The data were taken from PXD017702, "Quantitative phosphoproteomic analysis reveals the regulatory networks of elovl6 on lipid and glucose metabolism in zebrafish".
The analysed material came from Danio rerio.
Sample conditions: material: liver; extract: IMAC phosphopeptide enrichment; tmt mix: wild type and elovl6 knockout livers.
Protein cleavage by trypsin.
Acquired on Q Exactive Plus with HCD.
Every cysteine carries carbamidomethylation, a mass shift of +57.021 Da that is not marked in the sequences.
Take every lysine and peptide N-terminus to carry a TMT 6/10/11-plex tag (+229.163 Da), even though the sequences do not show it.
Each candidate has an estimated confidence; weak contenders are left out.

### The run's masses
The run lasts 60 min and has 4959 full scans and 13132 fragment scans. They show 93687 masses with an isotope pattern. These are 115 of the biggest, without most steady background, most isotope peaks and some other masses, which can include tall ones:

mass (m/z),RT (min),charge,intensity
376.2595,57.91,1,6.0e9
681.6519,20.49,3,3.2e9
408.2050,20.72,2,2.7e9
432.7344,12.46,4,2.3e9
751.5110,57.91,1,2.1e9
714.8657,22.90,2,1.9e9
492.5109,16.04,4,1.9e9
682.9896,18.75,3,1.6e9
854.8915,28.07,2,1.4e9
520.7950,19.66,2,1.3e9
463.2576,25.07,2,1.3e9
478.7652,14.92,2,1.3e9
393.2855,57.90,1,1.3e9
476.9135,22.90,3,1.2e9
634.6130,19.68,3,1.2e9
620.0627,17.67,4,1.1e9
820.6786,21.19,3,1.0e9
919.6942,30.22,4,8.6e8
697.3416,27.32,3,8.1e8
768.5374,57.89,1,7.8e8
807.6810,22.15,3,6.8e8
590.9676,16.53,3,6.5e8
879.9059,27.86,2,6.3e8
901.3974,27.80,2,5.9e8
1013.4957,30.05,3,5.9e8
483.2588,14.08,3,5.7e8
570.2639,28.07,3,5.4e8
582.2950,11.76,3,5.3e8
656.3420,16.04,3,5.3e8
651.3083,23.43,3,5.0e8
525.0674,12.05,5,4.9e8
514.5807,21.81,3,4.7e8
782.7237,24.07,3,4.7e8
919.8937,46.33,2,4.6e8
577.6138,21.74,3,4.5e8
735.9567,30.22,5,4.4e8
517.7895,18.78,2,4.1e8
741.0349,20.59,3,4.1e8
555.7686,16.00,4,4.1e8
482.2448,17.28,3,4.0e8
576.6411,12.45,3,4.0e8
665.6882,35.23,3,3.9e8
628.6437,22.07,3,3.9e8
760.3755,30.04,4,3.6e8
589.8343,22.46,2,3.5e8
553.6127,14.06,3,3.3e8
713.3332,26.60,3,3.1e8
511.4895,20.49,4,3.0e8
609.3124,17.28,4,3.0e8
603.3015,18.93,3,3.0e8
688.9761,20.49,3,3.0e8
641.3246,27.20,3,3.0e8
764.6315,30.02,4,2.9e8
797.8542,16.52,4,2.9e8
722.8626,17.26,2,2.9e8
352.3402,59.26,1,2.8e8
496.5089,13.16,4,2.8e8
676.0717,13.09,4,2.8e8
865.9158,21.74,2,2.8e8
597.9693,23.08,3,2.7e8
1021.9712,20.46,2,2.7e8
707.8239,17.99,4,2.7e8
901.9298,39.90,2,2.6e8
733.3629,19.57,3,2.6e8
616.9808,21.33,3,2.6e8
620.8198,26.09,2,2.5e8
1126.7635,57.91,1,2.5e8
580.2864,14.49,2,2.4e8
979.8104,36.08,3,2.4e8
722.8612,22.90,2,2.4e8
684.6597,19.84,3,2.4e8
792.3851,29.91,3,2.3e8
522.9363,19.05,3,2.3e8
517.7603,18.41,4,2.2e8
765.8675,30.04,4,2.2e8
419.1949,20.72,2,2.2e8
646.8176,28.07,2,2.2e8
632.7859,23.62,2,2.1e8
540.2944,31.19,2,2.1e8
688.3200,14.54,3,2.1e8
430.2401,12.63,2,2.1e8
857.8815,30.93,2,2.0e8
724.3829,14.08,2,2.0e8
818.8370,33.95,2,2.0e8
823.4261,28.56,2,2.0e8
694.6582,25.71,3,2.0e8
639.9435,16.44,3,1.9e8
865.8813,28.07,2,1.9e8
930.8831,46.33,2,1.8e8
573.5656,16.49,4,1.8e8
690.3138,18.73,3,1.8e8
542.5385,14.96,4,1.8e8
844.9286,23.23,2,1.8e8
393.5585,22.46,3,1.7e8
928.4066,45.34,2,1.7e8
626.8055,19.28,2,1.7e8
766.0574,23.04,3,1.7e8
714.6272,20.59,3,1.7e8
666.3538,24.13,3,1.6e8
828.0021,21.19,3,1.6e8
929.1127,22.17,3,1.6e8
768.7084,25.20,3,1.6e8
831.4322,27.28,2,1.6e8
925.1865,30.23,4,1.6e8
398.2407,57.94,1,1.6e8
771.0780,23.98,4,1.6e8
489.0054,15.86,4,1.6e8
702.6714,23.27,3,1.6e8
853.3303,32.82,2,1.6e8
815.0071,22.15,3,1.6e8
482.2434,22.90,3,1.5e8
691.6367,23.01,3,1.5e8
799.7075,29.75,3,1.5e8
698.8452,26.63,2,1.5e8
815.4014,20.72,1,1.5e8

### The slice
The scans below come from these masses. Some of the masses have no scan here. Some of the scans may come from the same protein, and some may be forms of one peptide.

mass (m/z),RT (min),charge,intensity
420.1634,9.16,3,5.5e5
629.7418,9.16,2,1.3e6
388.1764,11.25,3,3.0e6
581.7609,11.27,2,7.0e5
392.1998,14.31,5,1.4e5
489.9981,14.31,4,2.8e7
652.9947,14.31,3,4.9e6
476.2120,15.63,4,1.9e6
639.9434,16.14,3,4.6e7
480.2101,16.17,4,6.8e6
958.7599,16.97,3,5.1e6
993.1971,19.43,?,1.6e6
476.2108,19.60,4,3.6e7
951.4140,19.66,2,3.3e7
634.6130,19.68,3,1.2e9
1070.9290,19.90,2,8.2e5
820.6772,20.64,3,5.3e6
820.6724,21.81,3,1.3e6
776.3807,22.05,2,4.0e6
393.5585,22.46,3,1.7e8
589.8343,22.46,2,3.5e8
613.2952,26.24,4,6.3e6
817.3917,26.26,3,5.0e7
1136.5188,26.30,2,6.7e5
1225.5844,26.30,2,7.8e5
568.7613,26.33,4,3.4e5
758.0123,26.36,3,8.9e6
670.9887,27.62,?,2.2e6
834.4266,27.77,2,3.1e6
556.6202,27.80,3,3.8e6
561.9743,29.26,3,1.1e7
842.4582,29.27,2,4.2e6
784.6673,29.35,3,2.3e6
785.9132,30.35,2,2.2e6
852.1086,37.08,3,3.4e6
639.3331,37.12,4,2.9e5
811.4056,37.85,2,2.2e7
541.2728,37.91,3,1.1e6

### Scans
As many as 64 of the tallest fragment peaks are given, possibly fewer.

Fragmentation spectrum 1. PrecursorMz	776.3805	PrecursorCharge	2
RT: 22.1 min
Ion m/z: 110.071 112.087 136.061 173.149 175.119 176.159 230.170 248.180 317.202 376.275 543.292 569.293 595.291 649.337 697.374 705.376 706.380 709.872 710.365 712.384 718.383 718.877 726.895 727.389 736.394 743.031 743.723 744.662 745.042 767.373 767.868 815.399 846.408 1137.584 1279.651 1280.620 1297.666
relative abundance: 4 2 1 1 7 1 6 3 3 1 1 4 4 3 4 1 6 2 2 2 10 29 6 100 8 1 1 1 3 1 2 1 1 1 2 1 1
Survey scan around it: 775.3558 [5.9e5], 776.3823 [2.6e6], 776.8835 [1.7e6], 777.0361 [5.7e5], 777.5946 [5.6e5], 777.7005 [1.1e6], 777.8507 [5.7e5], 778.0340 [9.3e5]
Assigned peaks: {"727.389": "parent-H3PO4(2+)", "175.119": "y1", "230.170": "intact tag", "569.293": "y9-H3PO4(2+)", "317.202": "b1", "767.868": "parent-NH3(2+)", "1279.651": "b9-H3PO4", "112.087": "imm R-NH3", "815.399": "y6", "767.373": "parent-H2O(2+)", "1137.584": "y9-H3PO4"}
Proposed peptide: SPS[+79.9663]RYYTVNR
Estimated probability: 85%
Source protein: Pleckstrin homology domain-containing family A member 6 isoform X1 (plekha6, A0AC58GSS8)

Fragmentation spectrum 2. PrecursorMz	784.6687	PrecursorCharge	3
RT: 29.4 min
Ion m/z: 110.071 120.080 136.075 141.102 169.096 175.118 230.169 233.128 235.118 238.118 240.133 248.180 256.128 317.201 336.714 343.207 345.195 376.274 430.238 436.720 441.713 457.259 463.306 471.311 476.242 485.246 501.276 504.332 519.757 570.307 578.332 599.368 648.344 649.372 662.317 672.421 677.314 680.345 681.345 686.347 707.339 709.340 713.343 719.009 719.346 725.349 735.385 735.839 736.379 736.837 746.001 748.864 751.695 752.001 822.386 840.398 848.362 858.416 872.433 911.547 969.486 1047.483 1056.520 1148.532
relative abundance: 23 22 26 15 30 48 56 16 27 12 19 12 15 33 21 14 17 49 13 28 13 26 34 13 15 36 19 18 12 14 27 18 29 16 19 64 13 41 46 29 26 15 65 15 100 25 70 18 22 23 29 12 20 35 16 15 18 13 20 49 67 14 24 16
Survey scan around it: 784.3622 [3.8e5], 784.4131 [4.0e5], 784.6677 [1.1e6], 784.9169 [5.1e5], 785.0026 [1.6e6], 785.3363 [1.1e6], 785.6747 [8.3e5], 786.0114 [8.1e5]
Assigned peaks: {"969.486": "y9", "230.169": "intact tag", "175.118": "y1", "485.246": "y9(2+)", "752.001": "parent-H3PO4(3+)", "317.201": "b1", "648.344": "y6", "436.720": "y8(2+)", "136.075": "imm Y", "110.071": "imm H", "120.080": "imm F", "872.433": "y8", "501.276": "y5", "256.128": "int(ASP)", "476.242": "y9-H2O(2+)", "570.307": "b4-H3PO4", "343.207": "y3", "430.238": "y4", "858.416": "b8-H3PO4", "238.118": "int(ASP-H2O)", "519.757": "y10-H3PO4(2+)"}
Proposed peptide: SPS[+79.9663]SSSGGPYS[+79.9663]PHSFASPAR
Estimated probability: 35%
Not ruled out: SPSS[+79.9663]SSGGPYS[+79.9663]PHSFASPAR 25%; SPSSS[+79.9663]SGGPYS[+79.9663]PHSFASPAR 15%; SPSSSS[+79.9663]GGPYS[+79.9663]PHSFASPAR 10%
The fragments leave the site open.
Source protein: Pleckstrin homology domain-containing family A member 6 isoform X1 (plekha6, A0AC58GSS8)

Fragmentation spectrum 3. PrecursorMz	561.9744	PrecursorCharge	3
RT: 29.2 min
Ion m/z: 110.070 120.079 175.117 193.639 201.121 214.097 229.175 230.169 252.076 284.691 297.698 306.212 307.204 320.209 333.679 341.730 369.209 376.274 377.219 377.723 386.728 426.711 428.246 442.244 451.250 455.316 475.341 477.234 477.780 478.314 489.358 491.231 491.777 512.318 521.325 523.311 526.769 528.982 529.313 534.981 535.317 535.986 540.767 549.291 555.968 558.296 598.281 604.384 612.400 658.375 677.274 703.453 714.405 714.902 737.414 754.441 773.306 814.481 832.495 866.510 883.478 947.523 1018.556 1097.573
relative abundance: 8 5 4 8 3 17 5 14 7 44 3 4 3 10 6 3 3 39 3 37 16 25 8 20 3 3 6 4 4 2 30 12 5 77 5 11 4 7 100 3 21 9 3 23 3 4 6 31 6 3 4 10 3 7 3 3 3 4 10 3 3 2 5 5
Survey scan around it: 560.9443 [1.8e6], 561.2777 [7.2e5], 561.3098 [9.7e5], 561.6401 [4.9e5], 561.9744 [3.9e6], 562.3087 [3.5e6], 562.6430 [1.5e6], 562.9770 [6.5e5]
Assigned peaks: {"529.313": "parent-H3PO4(3+)", "284.691": "b3-H3PO4(2+)", "376.274": "y1", "377.723": "b5-H3PO4(2+)", "604.384": "y3", "489.358": "y2", "426.711": "b5(2+)", "549.291": "b8-H3PO4(2+)", "442.244": "b6-H3PO4(2+)", "230.169": "intact tag", "491.231": "b6(2+)", "832.495": "y5", "320.209": "b4-H3PO4(2+)", "703.453": "y4", "193.639": "b1(2+)", "333.679": "b3(2+)", "598.281": "b8(2+)", "1018.556": "y7", "1097.573": "b8-H3PO4", "491.777": "b7-H3PO4(2+)", "814.481": "y5-H2O", "555.968": "parent-H2O(3+)", "883.478": "b6-H3PO4", "540.767": "b7(2+)", "754.441": "b5-H3PO4", "947.523": "y6"}
Proposed peptide: RVT[+79.9663]ADEVDIK
Estimated probability: 99%
Source protein: Pleckstrin homology domain-containing family A member 6 isoform X1 (plekha6, A0AC58GSS8)

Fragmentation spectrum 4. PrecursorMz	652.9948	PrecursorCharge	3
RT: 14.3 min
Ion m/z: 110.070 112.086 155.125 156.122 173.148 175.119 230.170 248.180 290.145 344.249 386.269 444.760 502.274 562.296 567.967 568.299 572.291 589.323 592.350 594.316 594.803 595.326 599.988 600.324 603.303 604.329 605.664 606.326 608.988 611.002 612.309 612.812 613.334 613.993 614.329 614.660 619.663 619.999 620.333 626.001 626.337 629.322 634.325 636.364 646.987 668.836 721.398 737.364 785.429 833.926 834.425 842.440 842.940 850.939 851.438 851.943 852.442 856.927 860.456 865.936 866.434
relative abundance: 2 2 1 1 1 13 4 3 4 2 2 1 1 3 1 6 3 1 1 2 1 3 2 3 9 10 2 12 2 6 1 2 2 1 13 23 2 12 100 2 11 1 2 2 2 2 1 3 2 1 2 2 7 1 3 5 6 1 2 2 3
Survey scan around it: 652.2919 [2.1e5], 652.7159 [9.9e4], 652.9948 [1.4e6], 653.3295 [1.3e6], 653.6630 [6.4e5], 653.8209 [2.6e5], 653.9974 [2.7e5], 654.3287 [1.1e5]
Assigned peaks: {"620.333": "parent-H3PO4(3+)", "175.119": "y1", "842.940": "b10-H3PO4(2+)", "290.145": "y2", "230.170": "intact tag", "737.364": "y10-H3PO4(2+)", "110.070": "imm H", "668.836": "y9-H3PO4(2+)", "646.987": "parent-H2O(3+)", "386.269": "b1", "785.429": "b9-H3PO4(2+)", "112.086": "imm R-NH3", "634.325": "y8(2+)", "592.350": "b3-H3PO4", "721.398": "b4-H3PO4"}
Proposed peptide: RHS[+79.9663]ENFTKEDR
Estimated probability: 90%
Not ruled out: RHSENFT[+79.9663]KEDR 5%
The fragments leave the site open.
Source protein: WD repeat and coiled-coil-containing protein (wdcp, Q5RFV8)

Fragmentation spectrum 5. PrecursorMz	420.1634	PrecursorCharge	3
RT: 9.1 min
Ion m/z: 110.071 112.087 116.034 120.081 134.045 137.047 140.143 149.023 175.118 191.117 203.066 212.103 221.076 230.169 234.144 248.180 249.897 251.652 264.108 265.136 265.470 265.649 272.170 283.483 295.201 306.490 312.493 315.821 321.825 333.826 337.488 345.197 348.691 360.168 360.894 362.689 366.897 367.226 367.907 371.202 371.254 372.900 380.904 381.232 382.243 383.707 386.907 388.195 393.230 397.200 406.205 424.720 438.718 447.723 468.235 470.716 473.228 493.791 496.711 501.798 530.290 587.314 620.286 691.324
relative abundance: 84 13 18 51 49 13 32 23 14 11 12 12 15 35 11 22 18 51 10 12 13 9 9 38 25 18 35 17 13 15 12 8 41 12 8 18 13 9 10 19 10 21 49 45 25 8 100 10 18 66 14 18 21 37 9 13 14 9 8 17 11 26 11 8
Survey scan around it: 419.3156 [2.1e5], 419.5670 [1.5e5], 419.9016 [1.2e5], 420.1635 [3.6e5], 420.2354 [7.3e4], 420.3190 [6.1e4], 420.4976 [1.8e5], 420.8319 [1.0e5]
Assigned peaks: {"110.071": "imm H", "397.200": "b5-H3PO4(2+)", "134.045": "y1", "230.169": "intact tag", "587.314": "b3", "116.034": "y1-H2O", "362.689": "b4(2+)", "393.230": "b1", "221.076": "y2", "470.716": "b6-H3PO4(2+)", "203.066": "y2-H2O", "530.290": "b2", "265.649": "b2(2+)"}
Proposed peptide: YHGHS[+79.9663]M[+15.9949]SD
Estimated probability: 98%
Source protein: Pyruvate dehydrogenase E1 subunit alpha 1a isoform X1 (pdha1a, A0AC58JI97)

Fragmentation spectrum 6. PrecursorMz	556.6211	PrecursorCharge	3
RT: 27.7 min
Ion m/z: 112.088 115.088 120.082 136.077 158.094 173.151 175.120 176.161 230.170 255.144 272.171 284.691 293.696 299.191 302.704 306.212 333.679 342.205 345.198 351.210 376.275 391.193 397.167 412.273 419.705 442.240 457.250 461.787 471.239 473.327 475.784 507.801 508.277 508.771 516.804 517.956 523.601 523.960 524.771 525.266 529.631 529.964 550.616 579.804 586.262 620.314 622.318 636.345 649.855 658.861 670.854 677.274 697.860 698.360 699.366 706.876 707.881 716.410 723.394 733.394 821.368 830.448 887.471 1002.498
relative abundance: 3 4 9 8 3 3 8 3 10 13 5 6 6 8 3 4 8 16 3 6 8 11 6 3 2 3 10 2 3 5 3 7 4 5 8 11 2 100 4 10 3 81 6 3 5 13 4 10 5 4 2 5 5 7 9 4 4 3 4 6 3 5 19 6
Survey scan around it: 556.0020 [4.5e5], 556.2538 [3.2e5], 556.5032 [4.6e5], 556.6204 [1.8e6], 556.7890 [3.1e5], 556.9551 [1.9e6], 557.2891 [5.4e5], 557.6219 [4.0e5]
Assigned peaks: {"523.960": "parent-H3PO4(3+)", "887.471": "y8", "342.205": "b4-H3PO4(2+)", "255.144": "y2-NH3", "620.314": "y5", "391.193": "b4(2+)", "636.345": "y11(2+)", "457.250": "y4", "230.170": "intact tag", "175.120": "y1", "333.679": "b3(2+)", "136.077": "imm Y", "284.691": "b3-H3PO4(2+)", "397.167": "b1", "550.616": "parent-H2O(3+)", "1002.498": "y9", "733.394": "y6", "649.855": "b10-H3PO4(2+)", "272.171": "y2", "830.448": "y7", "524.771": "b7(2+)", "579.804": "y10(2+)", "412.273": "b2-H3PO4", "821.368": "b5-NH3", "442.240": "int(LRDG)", "475.784": "b7-H3PO4(2+)", "158.094": "y1-NH3", "419.705": "b5(2+)"}
Proposed peptide: S[+79.9663]LRDGPLYGQPR
Estimated probability: 99%
Source protein: Pleckstrin homology domain-containing family A member 6 isoform X1 (plekha6, A0AC58GSS8)

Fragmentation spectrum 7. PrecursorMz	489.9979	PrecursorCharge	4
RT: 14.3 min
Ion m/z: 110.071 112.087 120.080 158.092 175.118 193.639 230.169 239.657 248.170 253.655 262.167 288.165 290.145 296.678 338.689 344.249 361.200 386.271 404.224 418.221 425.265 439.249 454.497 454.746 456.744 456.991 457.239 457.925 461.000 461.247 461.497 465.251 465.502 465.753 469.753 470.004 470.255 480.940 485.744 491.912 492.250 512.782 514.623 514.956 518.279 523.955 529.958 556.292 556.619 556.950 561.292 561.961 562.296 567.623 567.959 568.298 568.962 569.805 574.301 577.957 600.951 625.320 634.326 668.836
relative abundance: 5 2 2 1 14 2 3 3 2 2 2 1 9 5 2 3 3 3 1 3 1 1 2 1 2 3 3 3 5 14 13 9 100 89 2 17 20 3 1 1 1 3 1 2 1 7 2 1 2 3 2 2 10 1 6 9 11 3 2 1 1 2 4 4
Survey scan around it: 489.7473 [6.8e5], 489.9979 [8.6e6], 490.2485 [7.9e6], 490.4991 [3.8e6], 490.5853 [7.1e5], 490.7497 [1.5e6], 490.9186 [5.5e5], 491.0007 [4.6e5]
The same neutral mass as scan 4, in a different charge state and at about the same time. Shared peaks include that scan's b1, y1, y2 and y8(2+).
Assigned peaks: {"465.502": "parent-H3PO4(4+)", "465.753": "parent-H3PO4(4+) M+1", "175.118": "y1", "290.145": "y2", "296.678": "b3-H3PO4(2+)", "110.071": "imm H", "668.836": "y9-H3PO4(2+)", "634.326": "y8(2+)", "361.200": "b4-H3PO4(2+)", "569.805": "y7(2+)", "230.169": "intact tag", "418.221": "b5-H3PO4(2+)", "512.782": "y6(2+)", "556.950": "b9(3+) M+1", "386.271": "b1", "112.087": "imm R-NH3", "120.080": "imm F", "561.292": "y7-NH3(2+)", "262.167": "b2(2+)", "253.655": "b2-NH3(2+)", "556.619": "b9(3+)", "625.320": "y8-H2O(2+)", "193.639": "b1(2+)", "439.249": "y5(2+)", "158.092": "y1-NH3", "485.744": "parent-NH3(4+)"}
Proposed peptide: RHS[+79.9663]ENFTKEDR
Estimated probability: 99%
Source protein: WD repeat and coiled-coil-containing protein (wdcp, Q5RFV8)

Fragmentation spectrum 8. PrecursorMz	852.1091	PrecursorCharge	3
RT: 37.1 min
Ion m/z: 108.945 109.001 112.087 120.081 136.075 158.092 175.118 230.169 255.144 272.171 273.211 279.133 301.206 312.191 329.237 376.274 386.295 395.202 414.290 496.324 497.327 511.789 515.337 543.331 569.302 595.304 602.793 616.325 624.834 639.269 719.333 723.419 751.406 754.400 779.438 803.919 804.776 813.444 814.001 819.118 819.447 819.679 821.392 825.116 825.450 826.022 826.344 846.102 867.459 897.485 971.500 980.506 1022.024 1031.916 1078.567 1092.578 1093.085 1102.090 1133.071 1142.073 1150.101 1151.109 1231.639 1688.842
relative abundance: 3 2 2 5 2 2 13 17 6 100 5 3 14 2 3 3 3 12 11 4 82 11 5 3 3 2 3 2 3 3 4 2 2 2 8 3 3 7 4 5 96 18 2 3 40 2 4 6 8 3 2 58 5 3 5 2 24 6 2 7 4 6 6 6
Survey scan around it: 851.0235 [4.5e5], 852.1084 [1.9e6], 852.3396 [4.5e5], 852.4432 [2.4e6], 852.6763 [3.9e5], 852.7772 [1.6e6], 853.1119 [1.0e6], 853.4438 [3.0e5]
Assigned peaks: {"272.171": "y2", "819.447": "parent-H3PO4(3+)", "497.327": "b3-H3PO4", "980.506": "y18(2+)", "1093.085": "b19-H3PO4(2+)", "230.169": "intact tag", "301.206": "b1", "175.118": "y1", "511.789": "y9(2+)", "414.290": "b2", "779.438": "y7", "867.459": "y16(2+)", "1142.073": "b19(2+)", "255.144": "y2-NH3", "846.102": "parent-H2O(3+)", "1231.639": "y11-NH3", "1078.567": "y20-H3PO4(2+)", "1022.024": "y19-H3PO4(2+)", "273.211": "a1", "386.295": "a2", "569.302": "y5", "624.834": "y11(2+)", "897.485": "b7-H3PO4", "595.304": "b3", "112.087": "imm R-NH3", "312.191": "int(PLT)", "971.500": "y18-H2O(2+)", "723.419": "b5-H3PO4", "158.092": "y1-NH3", "1133.071": "b19-H2O(2+)", "616.325": "y11-NH3(2+)", "821.392": "b5"}
Proposed peptide: ALT[+79.9663]PESSPLTPESRPLPAEPR
Estimated probability: 99%
Source protein: Uncharacterized protein tbc1d10aa isoform X1 (tbc1d10aa, A0A8M3BBZ7)

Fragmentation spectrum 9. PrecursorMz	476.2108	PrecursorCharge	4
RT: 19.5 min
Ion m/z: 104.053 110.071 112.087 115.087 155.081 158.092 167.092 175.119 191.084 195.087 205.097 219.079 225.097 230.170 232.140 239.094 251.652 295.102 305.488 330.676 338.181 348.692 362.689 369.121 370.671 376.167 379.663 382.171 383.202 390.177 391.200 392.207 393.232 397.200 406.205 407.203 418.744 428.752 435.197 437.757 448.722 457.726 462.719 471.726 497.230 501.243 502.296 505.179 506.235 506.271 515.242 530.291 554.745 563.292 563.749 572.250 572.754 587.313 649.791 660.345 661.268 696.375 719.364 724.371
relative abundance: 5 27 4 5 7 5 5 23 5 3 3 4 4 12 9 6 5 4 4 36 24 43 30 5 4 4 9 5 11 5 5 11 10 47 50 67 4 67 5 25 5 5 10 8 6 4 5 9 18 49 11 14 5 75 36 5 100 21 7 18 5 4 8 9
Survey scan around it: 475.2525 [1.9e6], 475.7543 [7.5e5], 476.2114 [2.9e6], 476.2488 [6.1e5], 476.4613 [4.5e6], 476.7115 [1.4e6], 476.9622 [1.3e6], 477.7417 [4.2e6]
Compared with scan 5, the neutral mass is about 643.35 Da heavier. Recurring here: that scan's b1, b2, b3 and b4(2+).
Assigned peaks: {"572.754": "b8(2+)", "563.292": "y5-H3PO4", "407.203": "y3-H3PO4", "406.205": "b5(2+)", "506.271": "y4-H3PO4", "397.200": "b5-H2O(2+)", "330.676": "y6-H3PO4(2+)", "563.749": "b8-H2O(2+)", "362.689": "b4(2+)", "110.071": "imm H", "338.181": "y2", "175.119": "y1", "587.313": "b3", "660.345": "y6-H3PO4", "506.235": "b7-H2O(2+)", "530.291": "b2", "230.170": "intact tag", "515.242": "b7(2+)", "462.719": "b6-H2O(2+)", "393.232": "b1", "724.371": "b4", "379.663": "y6(2+)", "505.179": "y3", "471.726": "b6(2+)", "649.791": "b10(2+)", "155.081": "int(PG)", "497.230": "y9-H3PO4(2+)", "158.092": "y1-NH3", "104.053": "imm M", "382.171": "b8(3+)", "661.268": "y5", "191.084": "int(SM-CO)", "502.296": "a2", "167.092": "int(HG-CO)", "112.087": "imm R-NH3", "219.079": "int(SM)", "696.375": "a4", "225.097": "int(HS)", "195.087": "int(HG)"}
Proposed peptide: YHGHSMSDPGVS[+79.9663]YR
Estimated probability: 99%
Source protein: Pyruvate dehydrogenase E1 subunit alpha 1a isoform X1 (pdha1a, A0AC58JI97)

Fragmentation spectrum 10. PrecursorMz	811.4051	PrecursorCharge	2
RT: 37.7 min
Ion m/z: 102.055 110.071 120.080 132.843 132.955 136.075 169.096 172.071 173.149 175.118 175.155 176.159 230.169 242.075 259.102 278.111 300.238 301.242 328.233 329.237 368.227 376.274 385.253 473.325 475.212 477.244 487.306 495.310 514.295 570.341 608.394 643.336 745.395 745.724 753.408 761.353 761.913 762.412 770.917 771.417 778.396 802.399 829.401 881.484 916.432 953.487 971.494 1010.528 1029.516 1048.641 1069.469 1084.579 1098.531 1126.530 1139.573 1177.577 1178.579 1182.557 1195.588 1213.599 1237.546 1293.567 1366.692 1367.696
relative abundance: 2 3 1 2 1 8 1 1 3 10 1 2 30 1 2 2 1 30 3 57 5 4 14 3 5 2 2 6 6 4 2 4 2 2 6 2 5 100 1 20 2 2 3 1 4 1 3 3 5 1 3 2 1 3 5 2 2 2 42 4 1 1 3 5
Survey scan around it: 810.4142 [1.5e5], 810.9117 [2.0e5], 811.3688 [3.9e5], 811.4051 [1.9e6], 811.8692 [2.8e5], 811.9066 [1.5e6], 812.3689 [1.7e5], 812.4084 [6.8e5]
Assigned peaks: {"762.412": "parent-H3PO4(2+)", "329.237": "b1", "1195.588": "y11-H3PO4", "230.169": "intact tag", "301.242": "a1", "385.253": "y3", "175.118": "y1", "495.310": "b3-H3PO4", "514.295": "y4", "368.227": "y3-NH3", "1029.516": "y9", "1139.573": "b9-H3PO4", "916.432": "y8", "643.336": "y5", "829.401": "y7", "1010.528": "b8-H3PO4", "608.394": "b4-H3PO4", "102.055": "imm E", "802.399": "parent-H2O(2+)", "1293.567": "y11", "1098.531": "y10-H3PO4", "881.484": "b7-H3PO4", "1237.546": "b9"}
Proposed peptide: VPS[+79.9663]LSGEEEPLR
Estimated probability: 99%
Source protein: IQ motif and Sec7 domain ArfGEF 1a isoform X1 (iqsec1a, A0AC58IIK5)

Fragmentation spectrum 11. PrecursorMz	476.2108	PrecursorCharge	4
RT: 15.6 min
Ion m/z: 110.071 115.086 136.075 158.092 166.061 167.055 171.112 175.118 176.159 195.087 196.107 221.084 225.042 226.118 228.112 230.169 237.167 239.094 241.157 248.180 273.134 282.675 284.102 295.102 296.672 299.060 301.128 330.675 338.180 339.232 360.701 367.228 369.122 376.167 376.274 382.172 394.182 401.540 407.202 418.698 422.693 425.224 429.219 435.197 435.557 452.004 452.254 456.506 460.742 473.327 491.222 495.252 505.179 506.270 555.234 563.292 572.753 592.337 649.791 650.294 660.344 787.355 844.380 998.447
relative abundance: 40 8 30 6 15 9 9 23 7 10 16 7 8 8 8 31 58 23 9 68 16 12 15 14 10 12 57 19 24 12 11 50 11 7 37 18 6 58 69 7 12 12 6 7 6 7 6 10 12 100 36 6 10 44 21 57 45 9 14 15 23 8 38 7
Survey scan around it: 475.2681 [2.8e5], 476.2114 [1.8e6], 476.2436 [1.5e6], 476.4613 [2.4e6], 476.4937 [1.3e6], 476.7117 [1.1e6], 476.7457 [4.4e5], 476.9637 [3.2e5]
Same precursor as scan 9, but 4 min earlier. Recurring here: scan 9's b8(2+), b8(3+), b10(2+), y1, y2 and y3.
Assigned peaks: {"407.202": "y3-H3PO4", "563.292": "y5-H3PO4", "572.753": "b8(2+)", "506.270": "y4-H3PO4", "110.071": "imm H", "230.169": "intact tag", "136.075": "imm Y", "338.180": "y2", "175.118": "y1", "660.344": "y6-H3PO4", "330.675": "y6-H3PO4(2+)", "382.172": "b8(3+)", "650.294": "b10(2+) M+1", "649.791": "b10(2+)", "505.179": "y3", "158.092": "y1-NH3"}
Proposed peptide: YHGHSMSDPGVS[+79.9663]YR
Estimated probability: 85%
Source protein: Pyruvate dehydrogenase E1 subunit alpha 1a isoform X1 (pdha1a, A0AC58JI97)

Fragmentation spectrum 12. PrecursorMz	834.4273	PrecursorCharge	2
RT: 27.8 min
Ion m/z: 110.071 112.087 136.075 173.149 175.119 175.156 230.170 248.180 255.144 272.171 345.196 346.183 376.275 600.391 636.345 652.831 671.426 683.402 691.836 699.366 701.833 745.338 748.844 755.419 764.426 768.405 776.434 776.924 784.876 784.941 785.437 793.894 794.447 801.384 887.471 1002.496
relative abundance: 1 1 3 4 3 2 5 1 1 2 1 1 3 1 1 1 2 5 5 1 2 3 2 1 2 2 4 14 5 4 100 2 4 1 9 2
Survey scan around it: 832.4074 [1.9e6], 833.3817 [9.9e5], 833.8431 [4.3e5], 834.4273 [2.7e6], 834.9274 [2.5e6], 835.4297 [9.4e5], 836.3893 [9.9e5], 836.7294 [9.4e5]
The same neutral mass as scan 6, in a different charge state and at about the same time. Shared peaks include scan 6's y1, y2, y8, y9 and y11(2+).
Assigned peaks: {"785.437": "parent-H3PO4(2+)", "887.471": "y8", "230.170": "intact tag", "683.402": "b4-H3PO4", "175.119": "y1", "136.075": "imm Y", "272.171": "y2", "1002.496": "y9", "636.345": "y11(2+)", "255.144": "y2-NH3", "112.087": "imm R-NH3"}
Proposed peptide: S[+79.9663]LRDGPLYGQPR
Estimated probability: 90%
Source protein: Pleckstrin homology domain-containing family A member 6 isoform X1 (plekha6, A0AC58GSS8)

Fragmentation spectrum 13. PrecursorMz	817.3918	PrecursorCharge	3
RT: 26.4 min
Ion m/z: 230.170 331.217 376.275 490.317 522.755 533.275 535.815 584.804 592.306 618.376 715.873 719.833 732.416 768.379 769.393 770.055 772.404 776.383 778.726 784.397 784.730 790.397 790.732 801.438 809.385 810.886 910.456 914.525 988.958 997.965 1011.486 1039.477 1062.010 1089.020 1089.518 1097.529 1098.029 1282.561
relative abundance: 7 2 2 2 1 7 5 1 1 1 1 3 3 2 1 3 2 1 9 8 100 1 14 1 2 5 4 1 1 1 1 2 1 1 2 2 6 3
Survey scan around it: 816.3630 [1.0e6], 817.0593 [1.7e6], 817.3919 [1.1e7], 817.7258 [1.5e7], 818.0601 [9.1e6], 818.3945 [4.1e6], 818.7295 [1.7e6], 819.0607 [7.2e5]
Assigned peaks: {"784.730": "parent-H3PO4(3+)", "533.275": "b3", "230.170": "intact tag", "535.815": "y7-H3PO4(2+)", "810.886": "b12-H3PO4(2+)", "910.456": "y13-H3PO4(2+)", "732.416": "y4", "719.833": "b10(2+)", "1282.561": "b9", "376.275": "y1", "809.385": "b5", "490.317": "y2", "1039.477": "b7", "772.404": "y11-H3PO4(2+)", "331.217": "b1", "914.525": "y6-H3PO4", "584.804": "y7(2+)", "1011.486": "y15-H3PO4(2+)", "618.376": "y3", "801.438": "y5-H3PO4", "988.958": "b15-H3PO4(2+)", "776.383": "b11(2+)"}
Proposed peptide: TSDFETEQDRLS[+79.9663]NQNK
Estimated probability: 99%
Source protein: Pleckstrin homology domain-containing family A member 6 isoform X1 (plekha6, A0AC58GSS8)

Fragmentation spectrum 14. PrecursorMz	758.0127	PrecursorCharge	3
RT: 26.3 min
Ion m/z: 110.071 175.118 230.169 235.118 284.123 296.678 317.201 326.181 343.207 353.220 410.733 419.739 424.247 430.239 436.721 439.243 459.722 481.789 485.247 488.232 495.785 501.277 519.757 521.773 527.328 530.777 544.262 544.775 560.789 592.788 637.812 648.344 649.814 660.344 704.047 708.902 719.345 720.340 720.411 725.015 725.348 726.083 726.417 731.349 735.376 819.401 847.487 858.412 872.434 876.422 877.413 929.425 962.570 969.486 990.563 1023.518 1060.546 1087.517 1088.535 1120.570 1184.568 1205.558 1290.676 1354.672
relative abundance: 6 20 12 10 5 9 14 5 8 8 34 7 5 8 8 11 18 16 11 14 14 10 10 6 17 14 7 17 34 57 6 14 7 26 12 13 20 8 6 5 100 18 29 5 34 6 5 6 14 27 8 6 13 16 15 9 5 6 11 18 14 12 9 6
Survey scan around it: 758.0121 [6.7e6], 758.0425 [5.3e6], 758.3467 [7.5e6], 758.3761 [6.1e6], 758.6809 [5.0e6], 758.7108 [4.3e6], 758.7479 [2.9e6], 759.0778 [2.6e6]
Assigned peaks: {"725.348": "parent-H3PO4(3+)", "735.376": "y7", "876.422": "b8", "175.118": "y1", "969.486": "y9", "317.201": "b1", "648.344": "y6", "872.434": "y8", "230.169": "intact tag", "1205.558": "b11-H3PO4", "485.247": "y9(2+)", "519.757": "y10-H3PO4(2+)", "720.340": "b13-H3PO4(2+)", "343.207": "y3", "436.721": "y8(2+)", "430.239": "y4", "649.814": "y12-H3PO4(2+)", "110.071": "imm H", "819.401": "b7", "858.412": "b8-H2O", "929.425": "y19-H3PO4(2+)", "326.181": "y3-NH3"}
Proposed peptide: SPSSSSGGPYS[+79.9663]PHSFASPAR
Estimated probability: 99%
Source protein: Pleckstrin homology domain-containing family A member 6 isoform X1 (plekha6, A0AC58GSS8)

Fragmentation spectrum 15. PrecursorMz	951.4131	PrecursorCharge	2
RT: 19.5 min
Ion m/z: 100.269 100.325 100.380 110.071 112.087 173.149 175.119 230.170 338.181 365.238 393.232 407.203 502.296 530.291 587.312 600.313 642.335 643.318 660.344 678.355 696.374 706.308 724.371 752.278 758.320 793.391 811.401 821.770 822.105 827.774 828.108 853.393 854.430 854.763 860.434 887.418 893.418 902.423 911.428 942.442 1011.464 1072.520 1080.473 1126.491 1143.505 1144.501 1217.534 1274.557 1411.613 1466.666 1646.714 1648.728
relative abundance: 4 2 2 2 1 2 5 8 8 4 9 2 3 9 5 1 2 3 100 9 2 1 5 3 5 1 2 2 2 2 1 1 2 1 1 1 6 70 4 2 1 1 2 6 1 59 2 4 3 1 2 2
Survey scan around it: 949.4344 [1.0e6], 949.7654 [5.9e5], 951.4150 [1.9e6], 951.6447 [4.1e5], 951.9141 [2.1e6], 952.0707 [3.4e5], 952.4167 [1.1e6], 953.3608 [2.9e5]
Same neutral mass as scan 9, at another charge and at about the same time. The peaks in common include that scan's b1, b2, b3, b4, y1 and y2.
Assigned peaks: {"660.344": "y6-H3PO4", "902.423": "parent-H3PO4(2+)", "1144.501": "b8", "530.291": "b2", "393.232": "b1", "230.170": "intact tag", "338.181": "y2", "1126.491": "b8-H2O", "758.320": "y6", "587.312": "b3", "175.119": "y1", "724.371": "b4", "1274.557": "y12-H3PO4", "365.238": "a1", "1411.613": "y13-H3PO4", "502.296": "a2", "407.203": "y3-H3PO4", "1080.473": "y10-H3PO4", "811.401": "b5", "1217.534": "y11-H3PO4", "696.374": "a4", "942.442": "b6", "110.071": "imm H", "706.308": "y13-H3PO4(2+)", "1011.464": "b7-H2O", "1466.666": "b12-H3PO4", "793.391": "b5-H2O", "112.087": "imm R-NH3"}
Proposed peptide: YHGHSMSDPGVS[+79.9663]YR
Estimated probability: 99%
Source protein: Pyruvate dehydrogenase E1 subunit alpha 1a isoform X1 (pdha1a, A0AC58JI97)

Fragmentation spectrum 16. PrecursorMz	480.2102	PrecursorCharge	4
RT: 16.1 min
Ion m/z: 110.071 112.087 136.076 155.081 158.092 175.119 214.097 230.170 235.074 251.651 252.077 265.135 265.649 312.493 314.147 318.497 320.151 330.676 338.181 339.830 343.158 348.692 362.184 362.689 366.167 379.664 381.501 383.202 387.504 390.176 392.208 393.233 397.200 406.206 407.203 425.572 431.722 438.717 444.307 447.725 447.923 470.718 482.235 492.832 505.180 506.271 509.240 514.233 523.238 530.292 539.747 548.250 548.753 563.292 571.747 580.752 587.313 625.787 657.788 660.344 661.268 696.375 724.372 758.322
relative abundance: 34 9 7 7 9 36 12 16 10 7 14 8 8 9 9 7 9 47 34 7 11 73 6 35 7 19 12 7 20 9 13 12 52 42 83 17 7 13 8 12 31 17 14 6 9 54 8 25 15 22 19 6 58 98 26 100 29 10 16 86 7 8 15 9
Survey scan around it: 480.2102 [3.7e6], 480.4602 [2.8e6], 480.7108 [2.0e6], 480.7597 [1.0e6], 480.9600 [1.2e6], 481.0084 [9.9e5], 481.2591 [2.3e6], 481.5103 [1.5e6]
Against scan 9, this peptide measures about 16.00 Da heavier. Recurring here: that scan's b4, b4(2+), b5(2+), y1, y2, y3, y5 and y6(2+). Moved by the same mass, divided by the ion's charge: that scan's b7(2+) to 523.238, b8(2+) to 580.752, b8(3+) to 387.504, b10(2+) to 657.788.
Assigned peaks: {"580.752": "b8(2+)", "563.292": "y5-H3PO4", "660.344": "y6-H3PO4", "407.203": "y3-H3PO4", "506.271": "y4-H3PO4", "397.200": "b5-H2O(2+)", "330.676": "y6-H3PO4(2+)", "406.206": "b5(2+)", "175.119": "y1", "362.689": "b4(2+)", "110.071": "imm H", "338.181": "y2", "587.313": "b3", "571.747": "b8-H2O(2+)", "514.233": "b7-H2O(2+)", "530.292": "b2", "387.504": "b8(3+)", "379.664": "y6(2+)", "470.718": "b6-H2O(2+)", "230.170": "intact tag", "657.788": "b10(2+)", "523.238": "b7(2+)", "724.372": "b4", "393.233": "b1", "235.074": "int(SM[+15.9949])", "158.092": "y1-NH3", "320.151": "b6(3+)", "505.180": "y3", "758.322": "y6", "112.087": "imm R-NH3", "265.649": "b2(2+)", "696.375": "a4", "661.268": "y5", "155.081": "int(PG)", "136.076": "imm Y"}
Proposed peptide: YHGHSM[+15.9949]SDPGVS[+79.9663]YR
Estimated probability: 99%
Source protein: Pyruvate dehydrogenase E1 subunit alpha 1a isoform X1 (pdha1a, A0AC58JI97)

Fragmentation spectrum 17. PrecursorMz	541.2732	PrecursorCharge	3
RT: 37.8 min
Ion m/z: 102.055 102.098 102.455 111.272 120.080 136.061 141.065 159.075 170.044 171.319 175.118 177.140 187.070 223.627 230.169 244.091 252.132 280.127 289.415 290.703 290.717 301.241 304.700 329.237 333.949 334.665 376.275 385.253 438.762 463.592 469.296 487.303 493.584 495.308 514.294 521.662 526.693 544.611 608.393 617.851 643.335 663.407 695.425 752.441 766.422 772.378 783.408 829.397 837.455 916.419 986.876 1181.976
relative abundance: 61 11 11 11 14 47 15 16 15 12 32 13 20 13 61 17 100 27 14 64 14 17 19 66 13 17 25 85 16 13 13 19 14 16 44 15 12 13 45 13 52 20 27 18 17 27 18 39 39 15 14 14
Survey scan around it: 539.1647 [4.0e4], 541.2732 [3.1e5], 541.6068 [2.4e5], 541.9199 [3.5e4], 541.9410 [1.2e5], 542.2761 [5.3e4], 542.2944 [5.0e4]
Same neutral mass as scan 10, at another charge and at about the same time. Shared peaks include that scan's b1, y1, y3, y4, y5, y7 and y8.
Assigned peaks: {"385.253": "y3", "329.237": "b1", "230.169": "intact tag", "102.055": "imm E", "643.335": "y5", "608.393": "b4-H3PO4", "514.294": "y4", "829.397": "y7", "175.118": "y1", "772.378": "y6", "695.425": "b5-H3PO4", "752.441": "b6-H3PO4", "301.241": "a1", "495.308": "b3-H3PO4", "916.419": "y8"}
Proposed peptide: VPS[+79.9663]LSGEEEPLR
Estimated probability: 98%
Source protein: IQ motif and Sec7 domain ArfGEF 1a isoform X1 (iqsec1a, A0AC58IIK5)

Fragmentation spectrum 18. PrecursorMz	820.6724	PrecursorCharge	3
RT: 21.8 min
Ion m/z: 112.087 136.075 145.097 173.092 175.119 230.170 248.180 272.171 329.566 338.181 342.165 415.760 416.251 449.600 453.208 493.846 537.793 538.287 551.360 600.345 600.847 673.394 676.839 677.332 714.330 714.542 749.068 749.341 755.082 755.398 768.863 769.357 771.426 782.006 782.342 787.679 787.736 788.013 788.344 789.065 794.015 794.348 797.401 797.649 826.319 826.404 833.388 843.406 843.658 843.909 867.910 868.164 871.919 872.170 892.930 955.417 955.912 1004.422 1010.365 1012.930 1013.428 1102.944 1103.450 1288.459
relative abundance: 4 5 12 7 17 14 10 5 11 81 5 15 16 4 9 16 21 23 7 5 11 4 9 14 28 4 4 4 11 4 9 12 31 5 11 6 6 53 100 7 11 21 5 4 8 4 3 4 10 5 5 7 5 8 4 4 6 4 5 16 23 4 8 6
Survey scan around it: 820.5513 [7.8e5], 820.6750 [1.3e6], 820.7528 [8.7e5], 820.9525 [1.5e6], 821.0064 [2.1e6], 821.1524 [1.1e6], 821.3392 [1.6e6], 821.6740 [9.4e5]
Assigned peaks: {"788.344": "parent-H3PO4(3+) M+1", "338.181": "y2", "788.013": "parent-H3PO4(3+)", "1013.428": "b13-H3PO4(2+) M+1", "537.793": "b5(2+)", "175.119": "y1", "1012.930": "b13-H3PO4(2+)", "415.760": "b3(2+)", "230.170": "intact tag", "676.839": "b7(2+)", "453.208": "y3", "768.863": "b9-H3PO4(2+)", "826.319": "y6", "1288.459": "y10-H3PO4", "955.912": "b12-H3PO4(2+) M+1", "136.075": "imm Y", "1010.365": "y8-H3PO4", "955.417": "b12-H3PO4(2+)", "112.087": "imm R-NH3", "833.388": "b10-H3PO4(2+)"}
Proposed peptide: KQDEDYDS[+79.9663]DEEDDYR
Estimated probability: 99%
Source protein: Large ribosomal subunit protein mL46 (mrpl46, Q6DGR0)

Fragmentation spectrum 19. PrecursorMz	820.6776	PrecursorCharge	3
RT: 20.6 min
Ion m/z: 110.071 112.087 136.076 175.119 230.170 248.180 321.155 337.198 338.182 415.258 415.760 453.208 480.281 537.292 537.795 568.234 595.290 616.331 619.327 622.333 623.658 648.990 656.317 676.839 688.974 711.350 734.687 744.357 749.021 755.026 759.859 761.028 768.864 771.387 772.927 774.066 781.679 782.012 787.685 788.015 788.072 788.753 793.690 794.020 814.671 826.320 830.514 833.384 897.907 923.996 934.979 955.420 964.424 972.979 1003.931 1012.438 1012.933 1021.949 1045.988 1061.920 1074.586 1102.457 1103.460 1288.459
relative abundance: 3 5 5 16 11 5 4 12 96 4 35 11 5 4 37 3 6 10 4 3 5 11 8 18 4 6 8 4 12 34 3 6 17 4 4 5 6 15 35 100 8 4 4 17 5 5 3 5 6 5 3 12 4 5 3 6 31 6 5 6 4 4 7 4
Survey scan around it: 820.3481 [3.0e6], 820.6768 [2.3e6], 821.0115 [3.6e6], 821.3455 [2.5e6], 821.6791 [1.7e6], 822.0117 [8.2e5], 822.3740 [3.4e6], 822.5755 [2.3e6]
The same precursor as scan 18. The peaks in common include scan 18's b3(2+), b5(2+), b7(2+), y1, y2, y3 and y6.
Assigned peaks: {"788.015": "parent-H3PO4(3+)", "338.182": "y2", "537.795": "b5(2+)", "415.760": "b3(2+)", "1012.933": "b13-H3PO4(2+)", "676.839": "b7(2+)", "768.864": "b9-H3PO4(2+)", "175.119": "y1", "955.420": "b12-H3PO4(2+)", "453.208": "y3", "230.170": "intact tag", "711.350": "b8-H3PO4(2+)", "897.907": "b11-H3PO4(2+)", "1061.920": "b13(2+)", "833.384": "b10-H3PO4(2+)", "136.076": "imm Y", "112.087": "imm R-NH3", "814.671": "parent-H2O(3+)", "826.320": "y6", "480.281": "b4(2+)", "619.327": "b6(2+)", "1288.459": "y10-H3PO4", "321.155": "y2-NH3", "1074.586": "b5", "568.234": "y4", "830.514": "b3"}
Proposed peptide: KQDEDYDS[+79.9663]DEEDDYR
Estimated probability: 99%
Source protein: Large ribosomal subunit protein mL46 (mrpl46, Q6DGR0)

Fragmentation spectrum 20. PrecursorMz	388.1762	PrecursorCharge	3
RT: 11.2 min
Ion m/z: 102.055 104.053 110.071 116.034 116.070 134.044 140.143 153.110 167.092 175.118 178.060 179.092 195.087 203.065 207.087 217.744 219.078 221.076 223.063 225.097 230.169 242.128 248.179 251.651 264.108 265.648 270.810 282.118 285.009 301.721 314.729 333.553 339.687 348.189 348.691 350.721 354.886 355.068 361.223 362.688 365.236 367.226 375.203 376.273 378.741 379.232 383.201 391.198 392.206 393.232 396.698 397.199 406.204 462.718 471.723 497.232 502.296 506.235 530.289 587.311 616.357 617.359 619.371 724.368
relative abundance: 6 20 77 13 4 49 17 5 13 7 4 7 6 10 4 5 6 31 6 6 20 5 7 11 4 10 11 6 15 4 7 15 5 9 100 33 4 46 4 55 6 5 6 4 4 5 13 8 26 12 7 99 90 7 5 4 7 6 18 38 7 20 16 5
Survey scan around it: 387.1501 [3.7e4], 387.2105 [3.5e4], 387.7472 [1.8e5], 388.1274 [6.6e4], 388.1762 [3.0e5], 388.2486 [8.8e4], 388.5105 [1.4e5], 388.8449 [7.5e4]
Compared with scan 5, this peptide measures about 95.96 Da lighter. Recurring here: that scan's b1, b2, b2(2+), b3, b4(2+), y1 and y2.
Assigned peaks: {"397.199": "b5-H2O(2+)", "406.204": "b5(2+)", "110.071": "imm H", "362.688": "b4(2+)", "134.044": "y1", "587.311": "b3", "221.076": "y2", "104.053": "imm M", "230.169": "intact tag", "530.289": "b2", "116.034": "y1-H2O", "167.092": "int(HG-CO)", "393.232": "b1", "203.065": "y2-H2O", "265.648": "b2(2+)", "462.718": "b6-H2O(2+)", "502.296": "a2", "365.236": "a1", "506.235": "b7-H2O(2+)", "195.087": "int(HG)", "282.118": "int(GHS)", "225.097": "int(HS)", "219.078": "int(SM)", "471.723": "b6(2+)", "724.368": "b4", "207.087": "int(HS-H2O)", "264.108": "int(GHS-H2O)"}
Proposed peptide: YHGHSMSD
Estimated probability: 99%
Source protein: Pyruvate dehydrogenase E1 subunit alpha 1a isoform X1 (pdha1a, A0AC58JI97)

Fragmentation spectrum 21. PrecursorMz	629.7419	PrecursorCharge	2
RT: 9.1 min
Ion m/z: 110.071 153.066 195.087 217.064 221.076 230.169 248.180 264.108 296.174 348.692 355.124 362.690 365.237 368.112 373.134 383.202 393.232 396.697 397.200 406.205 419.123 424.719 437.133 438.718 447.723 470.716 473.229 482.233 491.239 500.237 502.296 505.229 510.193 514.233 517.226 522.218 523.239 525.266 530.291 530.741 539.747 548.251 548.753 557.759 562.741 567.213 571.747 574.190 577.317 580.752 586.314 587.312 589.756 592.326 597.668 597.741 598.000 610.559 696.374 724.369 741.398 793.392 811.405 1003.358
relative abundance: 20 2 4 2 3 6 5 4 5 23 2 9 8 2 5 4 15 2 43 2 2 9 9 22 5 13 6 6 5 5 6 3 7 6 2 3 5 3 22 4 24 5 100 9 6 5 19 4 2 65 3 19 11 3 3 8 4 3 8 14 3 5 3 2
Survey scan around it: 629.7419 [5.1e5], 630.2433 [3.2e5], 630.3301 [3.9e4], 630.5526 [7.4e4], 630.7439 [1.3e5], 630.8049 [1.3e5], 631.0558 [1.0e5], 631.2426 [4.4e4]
The same neutral mass as scan 5, at another charge and at about the same time. Recurring here: scan 5's b1, b2, b3, b4(2+) and y2.
Assigned peaks: {"580.752": "parent-H3PO4(2+)", "397.200": "b5-H3PO4(2+)", "530.291": "b2", "110.071": "imm H", "587.312": "b3", "393.232": "b1", "724.369": "b4", "470.716": "b6-H3PO4(2+)", "437.133": "y4-H3PO4", "362.690": "b4(2+)", "365.237": "a1", "696.374": "a4", "597.741": "parent-CH4SO(2+)", "514.233": "b7-H3PO4(2+)", "502.296": "a2", "230.169": "intact tag", "793.392": "b5-H3PO4", "195.087": "int(HG)", "574.190": "y5-H3PO4", "221.076": "y2", "368.112": "y3"}
Proposed peptide: YHGHS[+79.9663]M[+15.9949]SD
Estimated probability: 95%
Source protein: Pyruvate dehydrogenase E1 subunit alpha 1a isoform X1 (pdha1a, A0AC58JI97)

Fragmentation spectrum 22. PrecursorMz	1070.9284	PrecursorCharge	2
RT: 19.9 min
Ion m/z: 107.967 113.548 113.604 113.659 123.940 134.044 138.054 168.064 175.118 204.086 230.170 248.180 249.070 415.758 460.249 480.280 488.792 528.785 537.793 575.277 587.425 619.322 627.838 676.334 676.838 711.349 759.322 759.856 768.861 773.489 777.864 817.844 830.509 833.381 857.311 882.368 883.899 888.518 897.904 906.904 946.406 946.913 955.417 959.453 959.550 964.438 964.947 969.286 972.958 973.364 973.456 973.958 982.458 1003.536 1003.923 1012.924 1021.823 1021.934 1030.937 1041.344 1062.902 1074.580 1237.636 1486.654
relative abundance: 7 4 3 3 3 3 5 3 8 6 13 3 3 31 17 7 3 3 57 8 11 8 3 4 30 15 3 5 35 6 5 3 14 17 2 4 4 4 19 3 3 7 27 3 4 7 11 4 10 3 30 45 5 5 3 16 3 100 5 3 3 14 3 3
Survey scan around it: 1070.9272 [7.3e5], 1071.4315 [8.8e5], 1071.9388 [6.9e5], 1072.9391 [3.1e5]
Relative to scan 19, the neutral mass is about 319.17 Da lighter. The peaks in common include scan 19's b3, b5, b6(2+) and b7(2+). Shifted by that mass: that scan's y3 to 134.044 (y1 here), y4 to 249.070 (y2 here).
Assigned peaks: {"1021.934": "parent-H3PO4(2+)", "768.861": "b9-H3PO4(2+)", "676.838": "b7(2+)", "955.417": "b12-H3PO4(2+)", "897.904": "b11-H3PO4(2+)", "833.381": "b10-H3PO4(2+)", "711.349": "b8-H3PO4(2+)", "830.509": "b3", "1074.580": "b5", "230.170": "intact tag", "587.425": "b1", "619.322": "b6(2+)", "969.286": "y8-H3PO4", "959.550": "b4", "882.368": "b10(2+)", "249.070": "y2", "134.044": "y1", "817.844": "b9(2+)", "1237.636": "b6"}
Proposed peptide: KQDEDYDS[+79.9663]DEEDD
Estimated probability: 99%
Source protein: Large ribosomal subunit protein mL46 (mrpl46, Q6DGR0)

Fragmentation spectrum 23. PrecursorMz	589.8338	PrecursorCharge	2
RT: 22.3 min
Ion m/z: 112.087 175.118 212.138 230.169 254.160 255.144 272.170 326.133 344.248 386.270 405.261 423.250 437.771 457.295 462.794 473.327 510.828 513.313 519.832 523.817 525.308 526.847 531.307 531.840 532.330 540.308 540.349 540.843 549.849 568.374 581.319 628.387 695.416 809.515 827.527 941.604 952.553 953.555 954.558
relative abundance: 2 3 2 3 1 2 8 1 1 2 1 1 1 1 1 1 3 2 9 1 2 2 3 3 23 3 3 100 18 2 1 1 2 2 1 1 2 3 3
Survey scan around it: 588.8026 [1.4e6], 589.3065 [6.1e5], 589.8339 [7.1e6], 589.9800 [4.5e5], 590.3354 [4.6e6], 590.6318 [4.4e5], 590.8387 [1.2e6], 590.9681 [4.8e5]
Assigned peaks: {"540.843": "parent-H3PO4(2+)", "272.170": "y2", "230.169": "intact tag", "175.118": "y1", "809.515": "b5-H3PO4", "255.144": "y2-NH3", "568.374": "b3-H3PO4", "513.313": "y4", "386.270": "b1", "112.087": "imm R-NH3", "695.416": "y6-H3PO4", "581.319": "parent-NH3(2+)", "405.261": "b5-H3PO4(2+)", "254.160": "y2-H2O"}
Proposed peptide: RLS[+79.9663]IQPR
Estimated probability: 95%
Source protein: Pleckstrin homology domain-containing family A member 6 isoform X1 (plekha6, A0AC58GSS8)

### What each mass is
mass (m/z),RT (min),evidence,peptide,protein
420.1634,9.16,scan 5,YHGHS[+79.9663]M[+15.9949]SD,pdha1a
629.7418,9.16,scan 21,YHGHS[+79.9663]M[+15.9949]SD,pdha1a
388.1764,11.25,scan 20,YHGHSMSD,pdha1a
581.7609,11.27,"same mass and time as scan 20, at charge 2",YHGHSMSD,pdha1a
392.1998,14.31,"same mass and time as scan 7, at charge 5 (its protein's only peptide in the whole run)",RHS[+79.9663]ENFTKEDR,wdcp (rests on one peptide)
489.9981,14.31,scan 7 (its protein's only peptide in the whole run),RHS[+79.9663]ENFTKEDR,wdcp (rests on one peptide)
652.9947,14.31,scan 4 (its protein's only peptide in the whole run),RHS[+79.9663]ENFTKEDR (site uncertain),wdcp (rests on one peptide)
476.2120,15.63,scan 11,YHGHSMSDPGVS[+79.9663]YR,pdha1a
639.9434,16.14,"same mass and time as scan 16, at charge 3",YHGHSM[+15.9949]SDPGVS[+79.9663]YR,pdha1a
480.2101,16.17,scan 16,YHGHSM[+15.9949]SDPGVS[+79.9663]YR,pdha1a
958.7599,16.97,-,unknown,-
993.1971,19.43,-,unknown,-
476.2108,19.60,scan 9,YHGHSMSDPGVS[+79.9663]YR,pdha1a
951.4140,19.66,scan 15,YHGHSMSDPGVS[+79.9663]YR,pdha1a
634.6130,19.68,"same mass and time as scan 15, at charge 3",YHGHSMSDPGVS[+79.9663]YR,pdha1a
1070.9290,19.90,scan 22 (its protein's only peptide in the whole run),KQDEDYDS[+79.9663]DEEDD,mrpl46 (rests on one peptide)
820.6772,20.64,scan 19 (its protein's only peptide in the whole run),KQDEDYDS[+79.9663]DEEDDYR,mrpl46 (rests on one peptide)
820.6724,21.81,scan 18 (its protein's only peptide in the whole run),KQDEDYDS[+79.9663]DEEDDYR,mrpl46 (rests on one peptide)
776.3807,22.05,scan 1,SPS[+79.9663]RYYTVNR,plekha6
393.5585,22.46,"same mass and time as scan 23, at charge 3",RLS[+79.9663]IQPR,plekha6
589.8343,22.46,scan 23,RLS[+79.9663]IQPR,plekha6
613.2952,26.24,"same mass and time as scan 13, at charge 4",TSDFETEQDRLS[+79.9663]NQNK,plekha6
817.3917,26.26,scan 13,TSDFETEQDRLS[+79.9663]NQNK,plekha6
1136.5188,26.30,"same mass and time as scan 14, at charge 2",SPSSSSGGPYS[+79.9663]PHSFASPAR,plekha6
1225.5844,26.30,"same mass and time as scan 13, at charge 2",TSDFETEQDRLS[+79.9663]NQNK,plekha6
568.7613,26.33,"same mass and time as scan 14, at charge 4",SPSSSSGGPYS[+79.9663]PHSFASPAR,plekha6
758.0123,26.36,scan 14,SPSSSSGGPYS[+79.9663]PHSFASPAR,plekha6
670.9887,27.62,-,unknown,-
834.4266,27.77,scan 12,S[+79.9663]LRDGPLYGQPR,plekha6
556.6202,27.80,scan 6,S[+79.9663]LRDGPLYGQPR,plekha6
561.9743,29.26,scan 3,RVT[+79.9663]ADEVDIK,plekha6
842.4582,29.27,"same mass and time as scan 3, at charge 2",RVT[+79.9663]ADEVDIK,plekha6
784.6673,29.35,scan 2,SPS[+79.9663]SSSGGPYS[+79.9663]PHSFASPAR (site uncertain),plekha6
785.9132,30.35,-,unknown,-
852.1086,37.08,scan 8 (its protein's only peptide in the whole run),ALT[+79.9663]PESSPLTPESRPLPAEPR,tbc1d10aa (rests on one peptide)
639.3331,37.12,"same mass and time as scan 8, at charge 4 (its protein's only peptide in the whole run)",ALT[+79.9663]PESSPLTPESRPLPAEPR,tbc1d10aa (rests on one peptide)
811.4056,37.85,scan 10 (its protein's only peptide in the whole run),VPS[+79.9663]LSGEEEPLR,iqsec1a (rests on one peptide)
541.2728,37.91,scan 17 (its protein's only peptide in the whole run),VPS[+79.9663]LSGEEEPLR,iqsec1a (rests on one peptide)

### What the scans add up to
- Scans 1, 2, 3, 6, 12, 13, 14 and 23: 6 peptides of Pleckstrin homology domain-containing family A member 6 isoform X1 (plekha6, A0AC58GSS8). These scans cover residues 395-404, 457-468, 494-500, 507-526, 895-910 and 1008-1017 of its 1177 residues.
- Scans 5, 9, 11, 15, 16, 20 and 21: 2 peptides of Pyruvate dehydrogenase E1 subunit alpha 1a isoform X1 (pdha1a, A0AC58JI97). These scans cover residues 503-516 of its 604 residues.
- Scans 18, 19 and 22: 2 peptides of Large ribosomal subunit protein mL46 (mrpl46, Q6DGR0). These scans cover residues 105-119 of its 286 residues.